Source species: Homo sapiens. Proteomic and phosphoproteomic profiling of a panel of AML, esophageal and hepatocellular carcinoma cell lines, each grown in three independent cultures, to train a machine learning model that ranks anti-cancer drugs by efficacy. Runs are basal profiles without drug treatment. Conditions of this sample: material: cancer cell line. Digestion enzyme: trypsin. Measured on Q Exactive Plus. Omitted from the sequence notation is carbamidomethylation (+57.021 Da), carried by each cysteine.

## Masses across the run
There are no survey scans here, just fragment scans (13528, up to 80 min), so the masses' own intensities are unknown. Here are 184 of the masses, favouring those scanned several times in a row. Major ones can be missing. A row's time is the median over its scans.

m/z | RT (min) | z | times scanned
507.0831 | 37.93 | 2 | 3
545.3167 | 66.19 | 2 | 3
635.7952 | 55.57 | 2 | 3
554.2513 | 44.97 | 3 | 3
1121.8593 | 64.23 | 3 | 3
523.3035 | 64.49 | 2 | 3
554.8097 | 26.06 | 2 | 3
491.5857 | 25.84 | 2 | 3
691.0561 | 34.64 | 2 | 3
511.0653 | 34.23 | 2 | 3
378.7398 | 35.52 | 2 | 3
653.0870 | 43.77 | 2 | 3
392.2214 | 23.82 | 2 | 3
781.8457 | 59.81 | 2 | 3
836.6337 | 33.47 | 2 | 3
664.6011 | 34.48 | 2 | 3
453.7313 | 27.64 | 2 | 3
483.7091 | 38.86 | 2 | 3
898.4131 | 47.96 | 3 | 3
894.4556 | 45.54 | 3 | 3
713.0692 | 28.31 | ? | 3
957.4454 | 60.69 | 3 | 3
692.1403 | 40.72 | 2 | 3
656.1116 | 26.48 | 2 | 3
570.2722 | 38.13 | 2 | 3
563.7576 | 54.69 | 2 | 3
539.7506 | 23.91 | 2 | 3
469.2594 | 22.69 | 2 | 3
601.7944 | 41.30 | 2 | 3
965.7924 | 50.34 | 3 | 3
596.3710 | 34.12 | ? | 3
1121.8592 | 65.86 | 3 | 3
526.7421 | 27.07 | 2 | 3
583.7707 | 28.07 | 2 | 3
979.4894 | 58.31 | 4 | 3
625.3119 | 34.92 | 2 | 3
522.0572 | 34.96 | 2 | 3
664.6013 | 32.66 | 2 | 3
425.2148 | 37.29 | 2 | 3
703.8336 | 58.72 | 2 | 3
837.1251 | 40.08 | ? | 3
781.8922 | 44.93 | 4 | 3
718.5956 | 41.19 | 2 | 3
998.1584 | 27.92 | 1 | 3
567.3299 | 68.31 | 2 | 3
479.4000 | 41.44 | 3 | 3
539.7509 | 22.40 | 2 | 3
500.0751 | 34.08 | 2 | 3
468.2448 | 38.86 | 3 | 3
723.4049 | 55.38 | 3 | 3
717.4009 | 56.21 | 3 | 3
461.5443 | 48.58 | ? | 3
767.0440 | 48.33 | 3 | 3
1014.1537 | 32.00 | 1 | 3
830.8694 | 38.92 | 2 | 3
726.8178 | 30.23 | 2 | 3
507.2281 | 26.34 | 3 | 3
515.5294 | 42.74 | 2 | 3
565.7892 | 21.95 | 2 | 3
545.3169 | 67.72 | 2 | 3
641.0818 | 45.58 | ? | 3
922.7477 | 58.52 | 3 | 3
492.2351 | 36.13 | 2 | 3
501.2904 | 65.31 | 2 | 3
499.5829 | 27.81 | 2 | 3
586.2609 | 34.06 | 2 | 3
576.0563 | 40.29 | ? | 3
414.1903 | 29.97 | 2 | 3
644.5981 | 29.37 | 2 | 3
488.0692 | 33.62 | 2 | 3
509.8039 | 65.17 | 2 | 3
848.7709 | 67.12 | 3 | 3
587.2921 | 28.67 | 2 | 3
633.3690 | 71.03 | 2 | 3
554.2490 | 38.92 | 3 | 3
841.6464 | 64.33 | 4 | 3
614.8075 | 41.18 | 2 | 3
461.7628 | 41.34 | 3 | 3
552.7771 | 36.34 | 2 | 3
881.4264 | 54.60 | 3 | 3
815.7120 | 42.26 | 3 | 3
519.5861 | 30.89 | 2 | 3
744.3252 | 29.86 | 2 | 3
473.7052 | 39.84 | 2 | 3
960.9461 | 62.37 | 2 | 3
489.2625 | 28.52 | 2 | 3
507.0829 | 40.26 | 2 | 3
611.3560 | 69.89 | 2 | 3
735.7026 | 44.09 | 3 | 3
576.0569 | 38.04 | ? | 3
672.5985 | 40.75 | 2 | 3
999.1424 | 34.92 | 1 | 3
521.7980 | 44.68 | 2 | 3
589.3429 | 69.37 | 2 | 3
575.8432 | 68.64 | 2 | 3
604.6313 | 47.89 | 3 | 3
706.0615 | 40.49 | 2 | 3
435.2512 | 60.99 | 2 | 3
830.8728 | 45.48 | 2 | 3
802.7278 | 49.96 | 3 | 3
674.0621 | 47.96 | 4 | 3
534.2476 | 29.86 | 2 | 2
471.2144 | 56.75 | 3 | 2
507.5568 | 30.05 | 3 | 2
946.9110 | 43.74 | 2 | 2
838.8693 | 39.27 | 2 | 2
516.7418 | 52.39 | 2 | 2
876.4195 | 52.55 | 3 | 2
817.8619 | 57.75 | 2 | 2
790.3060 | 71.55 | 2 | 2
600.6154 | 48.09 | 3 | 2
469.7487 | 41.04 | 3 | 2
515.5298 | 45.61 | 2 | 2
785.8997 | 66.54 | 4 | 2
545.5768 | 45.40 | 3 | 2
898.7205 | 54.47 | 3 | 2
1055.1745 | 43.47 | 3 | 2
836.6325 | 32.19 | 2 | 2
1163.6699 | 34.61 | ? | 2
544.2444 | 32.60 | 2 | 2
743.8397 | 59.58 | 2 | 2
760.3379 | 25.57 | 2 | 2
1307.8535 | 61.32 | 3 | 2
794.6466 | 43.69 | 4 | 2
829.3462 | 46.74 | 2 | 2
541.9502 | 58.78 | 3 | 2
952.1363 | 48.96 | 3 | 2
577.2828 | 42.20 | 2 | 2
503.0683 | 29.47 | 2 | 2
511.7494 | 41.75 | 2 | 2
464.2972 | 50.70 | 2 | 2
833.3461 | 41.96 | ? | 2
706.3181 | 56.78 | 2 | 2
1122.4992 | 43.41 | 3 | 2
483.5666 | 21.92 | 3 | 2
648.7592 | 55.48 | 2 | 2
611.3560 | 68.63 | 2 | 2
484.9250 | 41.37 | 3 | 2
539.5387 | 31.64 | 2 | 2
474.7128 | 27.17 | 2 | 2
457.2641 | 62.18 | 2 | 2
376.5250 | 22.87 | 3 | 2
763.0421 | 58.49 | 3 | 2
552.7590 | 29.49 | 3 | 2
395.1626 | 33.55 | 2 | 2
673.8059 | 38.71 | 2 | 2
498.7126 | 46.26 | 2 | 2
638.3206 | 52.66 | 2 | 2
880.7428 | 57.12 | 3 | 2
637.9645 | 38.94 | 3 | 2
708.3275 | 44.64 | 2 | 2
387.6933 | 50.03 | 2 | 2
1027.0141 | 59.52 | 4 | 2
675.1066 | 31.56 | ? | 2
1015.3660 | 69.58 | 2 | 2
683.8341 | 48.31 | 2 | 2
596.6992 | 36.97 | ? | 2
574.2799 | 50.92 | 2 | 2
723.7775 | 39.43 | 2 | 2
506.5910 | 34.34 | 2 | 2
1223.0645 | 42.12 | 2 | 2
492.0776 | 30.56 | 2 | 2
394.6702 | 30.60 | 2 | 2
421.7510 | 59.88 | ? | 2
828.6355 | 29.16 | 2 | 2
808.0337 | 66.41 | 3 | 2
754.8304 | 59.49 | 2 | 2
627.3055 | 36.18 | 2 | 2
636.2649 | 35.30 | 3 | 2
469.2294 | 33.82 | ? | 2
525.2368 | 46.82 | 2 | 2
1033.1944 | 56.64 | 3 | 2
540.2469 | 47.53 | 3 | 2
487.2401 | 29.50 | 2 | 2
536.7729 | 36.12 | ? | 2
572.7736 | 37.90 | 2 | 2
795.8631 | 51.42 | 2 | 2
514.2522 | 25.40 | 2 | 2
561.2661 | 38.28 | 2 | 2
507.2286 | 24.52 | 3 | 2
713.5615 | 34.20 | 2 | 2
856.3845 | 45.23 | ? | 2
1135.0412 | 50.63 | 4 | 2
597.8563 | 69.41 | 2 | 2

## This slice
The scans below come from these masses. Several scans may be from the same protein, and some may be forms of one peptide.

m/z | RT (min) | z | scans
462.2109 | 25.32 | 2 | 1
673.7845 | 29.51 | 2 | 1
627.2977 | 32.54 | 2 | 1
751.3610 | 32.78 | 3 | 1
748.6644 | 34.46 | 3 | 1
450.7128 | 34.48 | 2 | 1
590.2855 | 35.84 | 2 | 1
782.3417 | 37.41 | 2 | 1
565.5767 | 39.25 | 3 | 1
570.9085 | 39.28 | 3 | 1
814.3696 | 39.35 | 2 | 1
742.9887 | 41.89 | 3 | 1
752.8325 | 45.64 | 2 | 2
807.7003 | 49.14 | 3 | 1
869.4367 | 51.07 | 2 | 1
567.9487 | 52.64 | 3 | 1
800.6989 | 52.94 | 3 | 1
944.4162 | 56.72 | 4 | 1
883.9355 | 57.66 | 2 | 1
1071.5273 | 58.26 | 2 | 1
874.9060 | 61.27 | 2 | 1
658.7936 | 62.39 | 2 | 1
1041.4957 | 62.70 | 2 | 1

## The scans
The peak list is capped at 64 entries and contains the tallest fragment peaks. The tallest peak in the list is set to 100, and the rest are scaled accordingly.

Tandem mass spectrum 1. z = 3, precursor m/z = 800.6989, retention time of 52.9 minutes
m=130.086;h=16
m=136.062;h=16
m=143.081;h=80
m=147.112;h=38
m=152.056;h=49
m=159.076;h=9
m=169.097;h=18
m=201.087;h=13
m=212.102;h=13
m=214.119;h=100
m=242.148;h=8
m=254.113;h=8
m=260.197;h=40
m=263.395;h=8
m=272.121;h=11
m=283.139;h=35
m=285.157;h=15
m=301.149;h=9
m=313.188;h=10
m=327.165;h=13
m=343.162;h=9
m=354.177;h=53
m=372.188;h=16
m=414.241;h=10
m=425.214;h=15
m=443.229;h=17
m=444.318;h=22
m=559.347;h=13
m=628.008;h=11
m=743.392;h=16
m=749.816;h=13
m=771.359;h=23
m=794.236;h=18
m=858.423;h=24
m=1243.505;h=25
Top candidate: AAAASAAEAGIATTGTEDS(+79.97)DDALLK, high
From: 26S proteasome non-ATPase regulatory subunit 4 (PSMD4, P55036) (or a close relative)
Ions assigned: 147.112 y1 +K | 260.197 y2 +L | 444.318 y4 +AL | 559.347 y5 +D | 1243.505 y11 | 143.081 b2 +AA | 214.119 b3 +A | 285.157 b4 +A | 372.188 b5 +S | 443.229 b6 +A | 771.359 b10 | 130.086 y1-17 | 743.392 y7-98 | 858.423 y8-98 | 749.816 y14-18^2+ | 354.177 b5-18 | 425.214 b6-18 | 159.076 int. AS | 201.087 int. AE | 242.148 int. AGI | 301.149 int. AAAS | 313.188 int. AGIA | 343.162 int. AAEA

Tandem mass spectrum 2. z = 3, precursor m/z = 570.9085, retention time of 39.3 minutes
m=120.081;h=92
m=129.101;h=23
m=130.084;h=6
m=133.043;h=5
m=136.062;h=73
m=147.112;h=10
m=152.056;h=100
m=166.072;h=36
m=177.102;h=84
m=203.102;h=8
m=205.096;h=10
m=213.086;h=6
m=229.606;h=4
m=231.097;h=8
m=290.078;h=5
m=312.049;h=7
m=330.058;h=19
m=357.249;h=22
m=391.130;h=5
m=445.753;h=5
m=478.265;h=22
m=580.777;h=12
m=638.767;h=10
Top candidate: GFTECEM(+15.99)TKSS(+79.97)PLK, low / GFTECEM(+15.99)TKS(+79.97)SPLK, very low / GFTECEM(+15.99)T(+79.97)KSSPLK, very low
From: Anillin (ANLN, Q9NQW6)
Ions assigned for the first candidate: 147.112 y1 +K | 357.249 y3 +PL | 638.767 y10^2+ | 205.096 b2 +GF | 129.101 y1-18 | 130.084 y1-17 | 177.102 a2 | 203.102 int. TE-28 | 213.086 int. TE-18 | 231.097 int. TE | 391.130 int. TEC | 120.081 Imm-F | 133.043 Imm-C(cam)

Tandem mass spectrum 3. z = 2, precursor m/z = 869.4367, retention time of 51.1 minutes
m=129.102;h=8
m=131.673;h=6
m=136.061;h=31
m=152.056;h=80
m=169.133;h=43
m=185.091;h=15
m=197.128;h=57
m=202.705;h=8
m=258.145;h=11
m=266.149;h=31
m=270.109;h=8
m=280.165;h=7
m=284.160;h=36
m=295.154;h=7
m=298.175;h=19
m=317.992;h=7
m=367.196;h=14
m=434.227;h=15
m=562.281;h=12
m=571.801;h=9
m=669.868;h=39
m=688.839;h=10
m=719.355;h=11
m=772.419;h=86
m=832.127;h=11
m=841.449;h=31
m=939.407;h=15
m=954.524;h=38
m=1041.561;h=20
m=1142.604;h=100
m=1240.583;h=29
Top candidate: LTSPVTSIS(+79.97)PIQASEK, high
From: BRCA2-interacting transcriptional repressor EMSY (EMSY, Q7Z589)
Ions assigned: 434.227 y4 | 562.281 y5 +Q | 772.419 y7 +PI | 939.407 y8 +S(+79.97) | 1240.583 y11 +TSI | 129.102 y1-18 | 258.145 y2-18 | 841.449 y8-98 | 954.524 y9-98 | 1041.561 y10-98 | 1142.604 y11-98 | 571.801 y11-98^2+ | 669.868 y13-98^2+ | 197.128 b2-18 | 284.160 b3-18 | 185.091 int. SP | 280.165 int. PVT-18 | 298.175 int. PVT

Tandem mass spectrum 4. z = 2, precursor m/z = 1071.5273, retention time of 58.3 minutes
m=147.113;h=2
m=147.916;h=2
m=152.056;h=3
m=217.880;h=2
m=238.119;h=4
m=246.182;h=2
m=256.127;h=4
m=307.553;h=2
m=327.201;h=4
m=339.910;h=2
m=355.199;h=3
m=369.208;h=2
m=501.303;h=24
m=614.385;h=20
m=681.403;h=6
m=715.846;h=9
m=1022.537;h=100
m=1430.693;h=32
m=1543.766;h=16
Top candidate: TLQRLS(+79.97)SGFDDIDLPSAVK, low / T(+79.97)LQRLSSGFDDIDLPSAVK, very low / TLQRLSS(+79.97)GFDDIDLPSAVK, very low
From: Plakophilin-3 (PKP3, Q9Y446)
Ions assigned for the first candidate: 147.113 y1 +K | 246.182 y2 +V | 501.303 y5 +PSA | 614.385 y6 +L | 681.403 b6-98 | 1430.693 b13-98 | 715.846 b13-98^2+ | 1543.766 b14-98 | 1022.537 precursor-98^2+ | 238.119 int. PSA-18 | 256.127 int. PSA | 355.199 int. PSAV

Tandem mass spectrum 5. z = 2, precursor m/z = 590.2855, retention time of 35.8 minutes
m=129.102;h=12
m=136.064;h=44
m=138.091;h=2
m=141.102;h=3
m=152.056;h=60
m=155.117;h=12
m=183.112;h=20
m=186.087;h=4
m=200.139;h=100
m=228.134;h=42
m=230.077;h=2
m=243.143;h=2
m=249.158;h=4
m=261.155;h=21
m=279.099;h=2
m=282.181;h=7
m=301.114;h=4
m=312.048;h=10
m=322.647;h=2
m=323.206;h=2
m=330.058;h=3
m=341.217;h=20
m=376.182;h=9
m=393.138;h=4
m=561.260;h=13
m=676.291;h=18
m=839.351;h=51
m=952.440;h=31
Top candidate: NLIYDNADNK, high
From: Plakophilin-3 (PKP3, Q9Y446)
Ions assigned: 261.155 y2 +NK | 376.182 y3 +D | 561.260 y5 +NA | 676.291 y6 +D | 839.351 y7 +Y | 952.440 y8 +I | 228.134 b2 +NL | 341.217 b3 +I | 129.102 y1-18 | 243.143 y2-18 | 323.206 b3-18 | 200.139 a2 | 186.087 int. NA | 230.077 int. DN | 279.099 int. YD | 301.114 int. DNA | 393.138 int. YDN

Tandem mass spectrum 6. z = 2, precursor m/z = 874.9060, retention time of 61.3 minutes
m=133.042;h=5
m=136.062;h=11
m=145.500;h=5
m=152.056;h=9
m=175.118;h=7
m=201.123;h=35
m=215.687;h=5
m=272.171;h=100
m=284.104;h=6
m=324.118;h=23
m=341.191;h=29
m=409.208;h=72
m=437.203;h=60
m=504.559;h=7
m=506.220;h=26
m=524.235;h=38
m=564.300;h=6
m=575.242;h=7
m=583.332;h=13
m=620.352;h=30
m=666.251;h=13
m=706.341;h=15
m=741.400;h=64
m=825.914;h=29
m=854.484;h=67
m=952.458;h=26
Top candidate: (-17.03)-QPDISCILGTGGKS(+79.97)PR, high
From: Nuclear pore complex protein Nup107 (NUP107, P57740)
Ions assigned: 175.118 y1 +R | 272.171 y2 +P | 952.458 y9 | 324.118 b3 +(-17.03)-QPD | 437.203 b4 +I | 524.235 b5 +S | 341.191 y3-98 | 583.332 y6-98 | 741.400 y8-98 | 854.484 y9-98 | 564.300 y11-98^2+ | 506.220 b5-18 | 666.251 b6-18 | 409.208 a4 | 825.914 precursor-98^2+ | 201.123 int. IS | 133.042 Imm-C(cam)

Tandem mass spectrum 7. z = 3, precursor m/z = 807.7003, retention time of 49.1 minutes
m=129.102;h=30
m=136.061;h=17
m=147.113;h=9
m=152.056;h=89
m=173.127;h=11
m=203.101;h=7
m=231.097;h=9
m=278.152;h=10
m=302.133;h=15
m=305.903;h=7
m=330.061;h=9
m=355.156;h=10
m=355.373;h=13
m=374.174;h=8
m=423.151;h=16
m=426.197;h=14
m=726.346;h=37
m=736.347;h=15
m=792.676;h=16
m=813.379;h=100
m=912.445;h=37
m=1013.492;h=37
Top candidate: AATEALGEKS(+79.97)PDSATVSGYDIMK, low / AAT(+79.97)EALGEKSPDSATVSGYDIMK, very low / AATEALGEKSPDS(+79.97)ATVSGYDIMK, very low
From: Myosin phosphatase Rho-interacting protein (MPRIP, Q6WCQ1)
Ions assigned for the first candidate: 147.113 y1 +K | 278.152 y2 +M | 726.346 y6 | 813.379 y7 +S | 912.445 y8 +V | 1013.492 y9 +T | 129.102 y1-18 | 355.156 b4-18 | 426.197 b5-18 | 203.101 int. TE-28 | 231.097 int. TE | 302.133 int. ATE | 423.151 int. SGYD

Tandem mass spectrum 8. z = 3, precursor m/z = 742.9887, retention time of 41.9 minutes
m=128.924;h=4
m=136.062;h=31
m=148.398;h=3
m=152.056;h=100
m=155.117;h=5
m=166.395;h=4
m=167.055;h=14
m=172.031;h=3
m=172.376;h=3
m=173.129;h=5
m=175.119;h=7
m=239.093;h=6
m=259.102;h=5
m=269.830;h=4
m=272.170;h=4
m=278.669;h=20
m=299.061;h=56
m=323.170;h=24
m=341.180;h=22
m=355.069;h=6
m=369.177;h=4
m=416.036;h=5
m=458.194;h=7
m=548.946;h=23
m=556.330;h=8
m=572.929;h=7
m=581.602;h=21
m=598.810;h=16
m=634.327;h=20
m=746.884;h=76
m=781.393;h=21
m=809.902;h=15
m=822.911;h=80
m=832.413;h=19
Top candidate: (-17.03)-QGSITS(+79.97)PQANEQSVT(+79.97)PQRR, very low / (-17.03)-QGS(+79.97)ITSPQANEQSVT(+79.97)PQRR, very low / (-17.03)-QGSITS(+79.97)PQANEQS(+79.97)VTPQRR, very low / (-17.03)-QGSIT(+79.97)SPQANEQSVT(+79.97)PQRR, very low
From: Serine/arginine repetitive matrix protein 2 (SRRM2, Q9UQ35)
Ions assigned for the first candidate: 175.119 y1 +R | 556.330 y4 +PQR | 278.669 y4^2+ | 369.177 b4 | 598.810 y10-98^2+ | 634.327 y11-98^2+ | 746.884 y13-98^2+ | 341.180 a4

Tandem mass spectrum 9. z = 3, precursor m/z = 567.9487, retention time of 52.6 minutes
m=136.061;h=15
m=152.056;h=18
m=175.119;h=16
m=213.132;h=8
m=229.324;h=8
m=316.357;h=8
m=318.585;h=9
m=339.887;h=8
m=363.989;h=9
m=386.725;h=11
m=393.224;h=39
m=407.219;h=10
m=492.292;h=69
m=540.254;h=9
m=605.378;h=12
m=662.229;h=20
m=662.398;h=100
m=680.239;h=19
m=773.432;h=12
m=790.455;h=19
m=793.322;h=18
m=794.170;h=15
Top candidate: RAS(+79.97)DTSLTQGIVAFR, low / RASDT(+79.97)SLTQGIVAFR, very low / RASDTS(+79.97)LTQGIVAFR, very low
From: Serine/threonine-protein kinase SIK2 (SIK2, Q9H0K1)
Ions assigned for the first candidate: 175.119 y1 +R | 393.224 y3 +AF | 492.292 y4 +V | 605.378 y5 +I | 662.398 y6 +G | 790.455 y7 +Q | 773.432 y7-17 | 680.239 b6-18 | 793.322 b7-18

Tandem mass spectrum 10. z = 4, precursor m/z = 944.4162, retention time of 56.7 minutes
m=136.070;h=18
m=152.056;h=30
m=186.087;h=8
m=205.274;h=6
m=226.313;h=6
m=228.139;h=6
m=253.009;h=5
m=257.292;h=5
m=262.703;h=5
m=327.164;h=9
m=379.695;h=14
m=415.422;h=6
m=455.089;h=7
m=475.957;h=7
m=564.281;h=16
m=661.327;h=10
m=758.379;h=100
Top candidate: GQPGNAYDGAGQPSAAYLSMSQGAVANANST(+79.97)PPPYER, very low / GQPGNAYDGAGQPSAAYLSMSQGAVANANS(+79.97)TPPPYER, very low / GQPGNAY(+79.97)DGAGQPSAAYLSMSQGAVANANSTPPPYER, very low / GQPGNAYDGAGQPSAAY(+79.97)LSMSQGAVANANSTPPPYER, very low
From: RNA-binding protein 14 (RBM14, Q96PK6), if the peptide is right
Ions assigned for the first candidate: 564.281 y4 | 661.327 y5 +P | 758.379 y6 +P | 379.695 y6^2+ | 186.087 b2 +GQ | 327.164 int. PSAA

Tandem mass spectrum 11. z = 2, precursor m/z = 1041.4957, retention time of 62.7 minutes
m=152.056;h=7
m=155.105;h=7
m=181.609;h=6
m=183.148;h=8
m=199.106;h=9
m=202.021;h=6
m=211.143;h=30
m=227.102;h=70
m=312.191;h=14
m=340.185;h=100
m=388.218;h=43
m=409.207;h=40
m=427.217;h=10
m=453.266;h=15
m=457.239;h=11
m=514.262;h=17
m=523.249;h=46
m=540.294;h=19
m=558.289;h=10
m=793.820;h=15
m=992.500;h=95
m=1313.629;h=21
Top candidate: IPEISIQDMTAQVTS(+79.97)PSGK, fairly high
From: Filamin-A (FLNA, P21333)
Ions assigned: 388.218 y4 | 211.143 b2 +IP | 340.185 b3 +E | 453.266 b4 +I | 540.294 b5 +S | 457.239 y5-98 | 558.289 y6-98 | 183.148 a2 | 312.191 a3 | 992.500 precursor-98^2+ | 199.106 int. PE-28 | 227.102 int. PE | 427.217 int. PEIS

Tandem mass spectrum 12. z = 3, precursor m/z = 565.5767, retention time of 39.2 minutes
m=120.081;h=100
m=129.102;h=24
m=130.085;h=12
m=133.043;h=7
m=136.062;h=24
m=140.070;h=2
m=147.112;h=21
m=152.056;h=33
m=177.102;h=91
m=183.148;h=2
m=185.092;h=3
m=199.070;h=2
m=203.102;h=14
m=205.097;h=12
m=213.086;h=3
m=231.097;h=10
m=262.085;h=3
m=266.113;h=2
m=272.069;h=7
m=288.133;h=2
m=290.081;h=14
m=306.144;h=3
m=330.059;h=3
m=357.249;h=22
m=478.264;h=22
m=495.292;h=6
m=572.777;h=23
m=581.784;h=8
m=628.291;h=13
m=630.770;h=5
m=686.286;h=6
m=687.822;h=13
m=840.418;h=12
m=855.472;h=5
Top candidate: GFTECEMTKSS(+79.97)PLK, medium / GFTECEMTKS(+79.97)SPLK, very low / GFTECEMT(+79.97)KSSPLK, very low
From: Anillin (ANLN, Q9NQW6)
Ions assigned for the first candidate: 147.112 y1 +K | 357.249 y3 +PL | 840.418 y7 | 630.770 y10^2+ +CEM | 205.097 b2 +GF | 306.144 b3 +T | 129.102 y1-18 | 130.085 y1-17 | 581.784 y10-98^2+ | 686.286 y11-18^2+ | 288.133 b3-18 | 177.102 a2 | 203.102 int. TE-28 | 213.086 int. TE-18 | 231.097 int. TE | 262.085 int. EC-28 | 272.069 int. EC-18 | 290.081 int. EC | 120.081 Imm-F | 133.043 Imm-C(cam)

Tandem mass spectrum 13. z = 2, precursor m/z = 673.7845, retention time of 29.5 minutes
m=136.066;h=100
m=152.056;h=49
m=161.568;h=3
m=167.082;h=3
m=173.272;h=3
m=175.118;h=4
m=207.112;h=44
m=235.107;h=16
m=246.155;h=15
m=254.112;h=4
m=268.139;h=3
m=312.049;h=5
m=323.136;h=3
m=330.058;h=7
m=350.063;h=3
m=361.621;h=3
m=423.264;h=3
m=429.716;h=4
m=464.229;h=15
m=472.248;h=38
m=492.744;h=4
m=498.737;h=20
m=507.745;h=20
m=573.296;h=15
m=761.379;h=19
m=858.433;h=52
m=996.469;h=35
Top candidate: AYSS(+79.97)PSTTPEAR, fairly high
From: Protein Smaug homolog 1 (SAMD4A, Q9UPU9)
Ions assigned: 175.118 y1 +R | 246.155 y2 +A | 472.248 y4 +PE | 573.296 y5 +T | 761.379 y7 +ST | 858.433 y8 +P | 429.716 y8^2+ | 235.107 b2 +AY | 464.229 y9-98^2+ | 507.745 y10-98^2+ | 207.112 a2

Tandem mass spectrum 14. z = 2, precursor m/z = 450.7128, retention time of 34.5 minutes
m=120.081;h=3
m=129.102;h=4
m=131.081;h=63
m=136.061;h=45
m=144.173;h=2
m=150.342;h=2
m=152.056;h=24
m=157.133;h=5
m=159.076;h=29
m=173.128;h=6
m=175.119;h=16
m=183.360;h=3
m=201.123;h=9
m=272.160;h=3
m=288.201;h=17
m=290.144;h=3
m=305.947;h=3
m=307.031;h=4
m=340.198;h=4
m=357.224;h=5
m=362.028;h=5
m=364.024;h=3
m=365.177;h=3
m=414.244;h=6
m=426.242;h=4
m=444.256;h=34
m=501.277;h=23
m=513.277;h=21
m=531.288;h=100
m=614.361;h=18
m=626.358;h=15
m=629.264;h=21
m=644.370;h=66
Top candidate: SALSSS(+79.97)LR, fairly high / SALSS(+79.97)SLR, very low
From: IQ motif and SEC7 domain-containing protein 1 (IQSEC1, Q6DN90)
Ions assigned for the first candidate: 175.119 y1 +R | 288.201 y2 +L | 629.264 y5 +SSS(+79.97) | 159.076 b2 +SA | 272.160 b3 +L | 357.224 y3-98 | 444.256 y4-98 | 531.288 y5-98 | 644.370 y6-98 | 131.081 a2 | 173.128 int. LS-28 | 201.123 int. LS

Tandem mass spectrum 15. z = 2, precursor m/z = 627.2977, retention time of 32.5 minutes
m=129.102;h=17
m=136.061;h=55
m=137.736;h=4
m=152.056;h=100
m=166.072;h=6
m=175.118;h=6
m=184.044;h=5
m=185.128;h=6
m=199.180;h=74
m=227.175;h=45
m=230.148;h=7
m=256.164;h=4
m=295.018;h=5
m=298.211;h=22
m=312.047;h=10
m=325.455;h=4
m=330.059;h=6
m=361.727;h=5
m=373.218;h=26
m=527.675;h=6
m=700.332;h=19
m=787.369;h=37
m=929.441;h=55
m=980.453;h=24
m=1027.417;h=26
Top candidate: LLAASGSNS(+79.97)PTR, medium / LLAASGS(+79.97)NSPTR, very low
From: CREB/ATF bZIP transcription factor (CREBZF, Q9NS37)
Ions assigned for the first candidate: 175.118 y1 +R | 373.218 y3 +PT | 1027.417 y10 | 227.175 b2 +LL | 298.211 b3 +A | 700.332 y7-98 | 787.369 y8-98 | 929.441 y10-98 | 199.180 a2 | 185.128 int. LA | 256.164 int. LAA

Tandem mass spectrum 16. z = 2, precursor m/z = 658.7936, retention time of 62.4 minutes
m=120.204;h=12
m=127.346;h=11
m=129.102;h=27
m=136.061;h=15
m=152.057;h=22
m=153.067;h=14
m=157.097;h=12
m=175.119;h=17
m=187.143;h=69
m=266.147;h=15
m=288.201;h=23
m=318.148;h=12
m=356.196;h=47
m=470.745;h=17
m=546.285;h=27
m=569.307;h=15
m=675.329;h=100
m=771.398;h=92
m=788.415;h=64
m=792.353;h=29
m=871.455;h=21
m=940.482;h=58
Top candidate: T(+79.97)LSM(+15.99)IEEEIR, low / TLS(+79.97)M(+15.99)IEEEIR, low
From: PALM2-AKAP2 fusion protein (PALM2AKAP2, Q9Y2D5)
Ions assigned for the first candidate: 175.119 y1 +R | 288.201 y2 +I | 546.285 y4 +EE | 675.329 y5 +E | 788.415 y6 +I | 771.398 y6-17 | 871.455 y7-64

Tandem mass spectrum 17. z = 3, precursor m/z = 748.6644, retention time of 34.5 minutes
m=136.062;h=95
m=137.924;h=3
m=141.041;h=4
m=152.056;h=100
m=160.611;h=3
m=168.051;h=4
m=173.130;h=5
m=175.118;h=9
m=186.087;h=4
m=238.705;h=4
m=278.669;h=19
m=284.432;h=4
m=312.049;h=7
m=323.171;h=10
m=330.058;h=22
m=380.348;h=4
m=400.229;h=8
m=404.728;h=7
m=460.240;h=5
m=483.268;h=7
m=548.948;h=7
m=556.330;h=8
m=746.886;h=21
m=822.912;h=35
Top candidate: QGSITS(+79.97)PQANEQSVT(+79.97)PQRR, very low / QGS(+79.97)ITSPQANEQSVT(+79.97)PQRR, very low / QGSITS(+79.97)PQANEQS(+79.97)VTPQRR, very low / QGS(+79.97)ITSPQANEQS(+79.97)VTPQRR, very low
From: Serine/arginine repetitive matrix protein 2 (SRRM2, Q9UQ35), if the peptide is right
Ions assigned for the first candidate: 175.118 y1 +R | 556.330 y4 +PQR | 278.669 y4^2+ | 186.087 b2 +QG | 746.886 y13-98^2+

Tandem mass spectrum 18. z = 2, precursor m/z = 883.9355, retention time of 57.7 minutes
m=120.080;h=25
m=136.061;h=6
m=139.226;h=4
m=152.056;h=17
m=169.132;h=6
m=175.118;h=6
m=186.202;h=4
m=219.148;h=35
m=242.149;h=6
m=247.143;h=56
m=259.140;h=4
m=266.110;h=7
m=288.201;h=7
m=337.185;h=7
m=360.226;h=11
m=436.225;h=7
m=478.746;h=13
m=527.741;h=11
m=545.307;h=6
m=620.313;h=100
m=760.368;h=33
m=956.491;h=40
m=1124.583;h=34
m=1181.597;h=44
Top candidate: VFLQGPAPVGT(+79.97)PSFNR, high
From: Ankyrin repeat and KH domain-containing protein 1 (ANKHD1, Q8IWZ3)
Ions assigned: 175.118 y1 +R | 436.225 y3 +FN | 620.313 y5 +PS | 527.741 y9^2+ | 247.143 b2 +VF | 360.226 b3 +L | 545.307 b5 +QG | 760.368 y7-98 | 956.491 y9-98 | 478.746 y9-98^2+ | 1124.583 y11-98 | 1181.597 y12-98 | 219.148 a2 | 242.149 int. LQ | 120.080 Imm-F

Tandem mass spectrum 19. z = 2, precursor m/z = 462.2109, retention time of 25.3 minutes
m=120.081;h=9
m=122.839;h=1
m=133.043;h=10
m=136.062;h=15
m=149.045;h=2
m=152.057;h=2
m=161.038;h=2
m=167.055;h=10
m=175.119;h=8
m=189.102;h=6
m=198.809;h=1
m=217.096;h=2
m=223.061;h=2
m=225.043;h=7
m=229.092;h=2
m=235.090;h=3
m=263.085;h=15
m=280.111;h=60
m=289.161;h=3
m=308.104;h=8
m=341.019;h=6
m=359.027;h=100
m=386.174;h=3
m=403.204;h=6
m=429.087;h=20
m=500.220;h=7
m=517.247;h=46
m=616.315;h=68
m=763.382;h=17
Top candidate: CFVNNNR, high
From: Epithelial cell adhesion molecule (EPCAM, P16422)
Ions assigned: 175.119 y1 +R | 289.161 y2 +N | 403.204 y3 +N | 517.247 y4 +N | 616.315 y5 +V | 763.382 y6 +F | 308.104 b2 +CF | 386.174 y3-17 | 500.220 y4-17 | 133.043 a1 | 280.111 a2 | 229.092 int. NN | 120.081 Imm-F

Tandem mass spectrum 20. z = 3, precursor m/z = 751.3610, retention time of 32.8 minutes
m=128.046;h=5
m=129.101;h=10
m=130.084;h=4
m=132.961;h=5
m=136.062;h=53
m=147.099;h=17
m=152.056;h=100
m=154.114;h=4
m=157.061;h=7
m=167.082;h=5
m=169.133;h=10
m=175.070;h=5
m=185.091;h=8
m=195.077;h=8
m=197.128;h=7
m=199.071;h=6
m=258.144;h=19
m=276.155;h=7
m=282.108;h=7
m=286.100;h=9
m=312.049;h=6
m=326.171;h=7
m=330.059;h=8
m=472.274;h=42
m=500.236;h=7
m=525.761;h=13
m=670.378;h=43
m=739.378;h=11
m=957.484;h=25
Top candidate: SSEPVKETVQTTQS(+79.97)PTPVEK, medium / SSEPVKETVQTT(+79.97)QSPTPVEK, very low / SSEPVKETVQT(+79.97)TQSPTPVEK, very low
From: SR-related and CTD-associated factor 8 (SCAF8, Q9UPN6)
Ions assigned for the first candidate: 276.155 y2 +EK | 472.274 y4 +PV | 670.378 y6 +PT | 175.070 b2 +SS | 500.236 b5 +EPV | 957.484 b9 | 129.101 y1-18 | 130.084 y1-17 | 258.144 y2-18 | 157.061 b2-18 | 286.100 b3-18 | 326.171 int. EPV

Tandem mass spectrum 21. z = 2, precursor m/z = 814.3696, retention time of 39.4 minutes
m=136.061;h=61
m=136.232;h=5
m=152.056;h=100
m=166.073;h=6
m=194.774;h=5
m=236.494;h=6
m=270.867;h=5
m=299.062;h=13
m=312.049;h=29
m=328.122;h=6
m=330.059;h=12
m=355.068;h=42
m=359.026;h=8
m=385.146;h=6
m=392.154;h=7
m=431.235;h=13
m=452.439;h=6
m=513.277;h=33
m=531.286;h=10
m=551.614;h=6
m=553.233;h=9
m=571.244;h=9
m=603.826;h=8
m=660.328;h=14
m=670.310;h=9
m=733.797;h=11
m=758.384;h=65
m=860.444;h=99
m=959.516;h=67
Top candidate: S(+79.97)GSNGSVVSLEQQQK, low / SGS(+79.97)NGSVVSLEQQQK, very low / SGSNGS(+79.97)VVSLEQQQK, very low
From: Kinesin-like protein KIF7 (KIF7, Q2M1P5)
Ions assigned for the first candidate: 531.286 y4 | 660.328 y5 +E | 860.444 y7 +SL | 959.516 y8 +V | 513.277 y4-18 | 328.122 b4-98 | 385.146 b5-98 | 571.244 b7-98 | 670.310 b8-98

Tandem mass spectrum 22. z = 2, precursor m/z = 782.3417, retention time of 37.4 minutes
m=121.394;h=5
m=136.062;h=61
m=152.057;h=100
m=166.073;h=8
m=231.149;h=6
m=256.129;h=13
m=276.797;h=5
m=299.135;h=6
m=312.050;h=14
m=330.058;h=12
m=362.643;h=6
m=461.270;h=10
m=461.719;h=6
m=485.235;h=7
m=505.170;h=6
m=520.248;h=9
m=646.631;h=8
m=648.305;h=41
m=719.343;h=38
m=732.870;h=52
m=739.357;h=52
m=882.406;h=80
Top candidate: VSSAAS(+79.97)VYAGAGGSGSR, medium / VSS(+79.97)AASVYAGAGGSGSR, very low
From: Keratin, type I cytoskeletal 18 (KRT18, P05783) (or a close relative)
Ions assigned for the first candidate: 520.248 y6 | 648.305 y8 +GA | 719.343 y9 +A | 882.406 y10 +Y | 256.129 b3-18 | 485.235 b6-98

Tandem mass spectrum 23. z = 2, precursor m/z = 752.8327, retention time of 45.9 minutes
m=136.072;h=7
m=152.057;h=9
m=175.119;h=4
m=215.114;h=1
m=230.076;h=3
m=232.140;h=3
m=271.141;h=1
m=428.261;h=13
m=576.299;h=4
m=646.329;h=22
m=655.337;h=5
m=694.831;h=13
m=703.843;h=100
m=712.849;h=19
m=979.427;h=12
Top candidate: DNTFFRES(+79.97)PVGR, fairly high / DNT(+79.97)FFRESPVGR, very low
From: Periphilin-1 (PPHLN1, Q8NEY8)
Ions assigned for the first candidate: 175.119 y1 +R | 232.140 y2 +G | 428.261 y4 +PV | 230.076 b2 +DN | 215.114 y2-17 | 646.329 y11-98^2+ | 979.427 b8-98 | 703.843 precursor-98^2+

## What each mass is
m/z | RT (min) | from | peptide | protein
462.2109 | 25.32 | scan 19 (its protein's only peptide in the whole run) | CFVNNNR | EPCAM (rests on one peptide)
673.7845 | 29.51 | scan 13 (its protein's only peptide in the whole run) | AYSS(+79.97)PSTTPEAR | SAMD4A (rests on one peptide)
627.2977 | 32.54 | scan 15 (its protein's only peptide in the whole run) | LLAASGSNS(+79.97)PTR (site uncertain) | CREBZF (rests on one peptide)
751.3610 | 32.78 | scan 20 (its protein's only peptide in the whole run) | SSEPVKETVQTTQS(+79.97)PTPVEK (site uncertain) | SCAF8 (rests on one peptide)
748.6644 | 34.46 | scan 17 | QGSITS(+79.97)PQANEQSVT(+79.97)PQRR (only a guess) | SRRM2, if the peptide is right
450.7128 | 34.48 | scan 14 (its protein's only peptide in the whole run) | SALSSS(+79.97)LR (site uncertain) | IQSEC1 (rests on one peptide)
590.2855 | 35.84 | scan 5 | NLIYDNADNK | PKP3
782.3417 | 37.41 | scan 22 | VSSAAS(+79.97)VYAGAGGSGSR (site uncertain) | KRT18 (or a close relative)
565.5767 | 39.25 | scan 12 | GFTECEMTKSS(+79.97)PLK (site uncertain) | ANLN
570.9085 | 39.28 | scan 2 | GFTECEM(+15.99)TKSS(+79.97)PLK (site uncertain) | ANLN
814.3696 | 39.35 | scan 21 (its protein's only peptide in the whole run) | S(+79.97)GSNGSVVSLEQQQK (site uncertain) | KIF7 (rests on one peptide)
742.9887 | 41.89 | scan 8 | (-17.03)-QGSITS(+79.97)PQANEQSVT(+79.97)PQRR (site uncertain) | SRRM2
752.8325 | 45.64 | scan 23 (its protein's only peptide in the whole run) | DNTFFRES(+79.97)PVGR (site uncertain) | PPHLN1 (rests on one peptide)
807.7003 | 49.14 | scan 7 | AATEALGEKS(+79.97)PDSATVSGYDIMK (site uncertain) | MPRIP
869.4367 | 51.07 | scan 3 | LTSPVTSIS(+79.97)PIQASEK | EMSY
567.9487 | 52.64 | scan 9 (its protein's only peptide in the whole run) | RAS(+79.97)DTSLTQGIVAFR (site uncertain) | SIK2 (rests on one peptide)
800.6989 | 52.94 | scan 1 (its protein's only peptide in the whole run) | AAAASAAEAGIATTGTEDS(+79.97)DDALLK | PSMD4 (or a close relative) (rests on one peptide)
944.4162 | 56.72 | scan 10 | GQPGNAYDGAGQPSAAYLSMSQGAVANANST(+79.97)PPPYER (only a guess) | RBM14, if the peptide is right
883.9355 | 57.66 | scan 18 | VFLQGPAPVGT(+79.97)PSFNR | ANKHD1
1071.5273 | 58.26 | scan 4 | TLQRLS(+79.97)SGFDDIDLPSAVK (site uncertain) | PKP3
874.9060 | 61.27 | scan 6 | (-17.03)-QPDISCILGTGGKS(+79.97)PR | NUP107
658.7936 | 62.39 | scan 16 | T(+79.97)LSM(+15.99)IEEEIR (site uncertain) | PALM2AKAP2
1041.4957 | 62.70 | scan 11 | IPEISIQDMTAQVTS(+79.97)PSGK | FLNA

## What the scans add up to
- Scans 4 and 5: 2 peptides of Plakophilin-3 (PKP3, Q9Y446). These scans cover residues 308-326 and 387-396 of its 797 residues.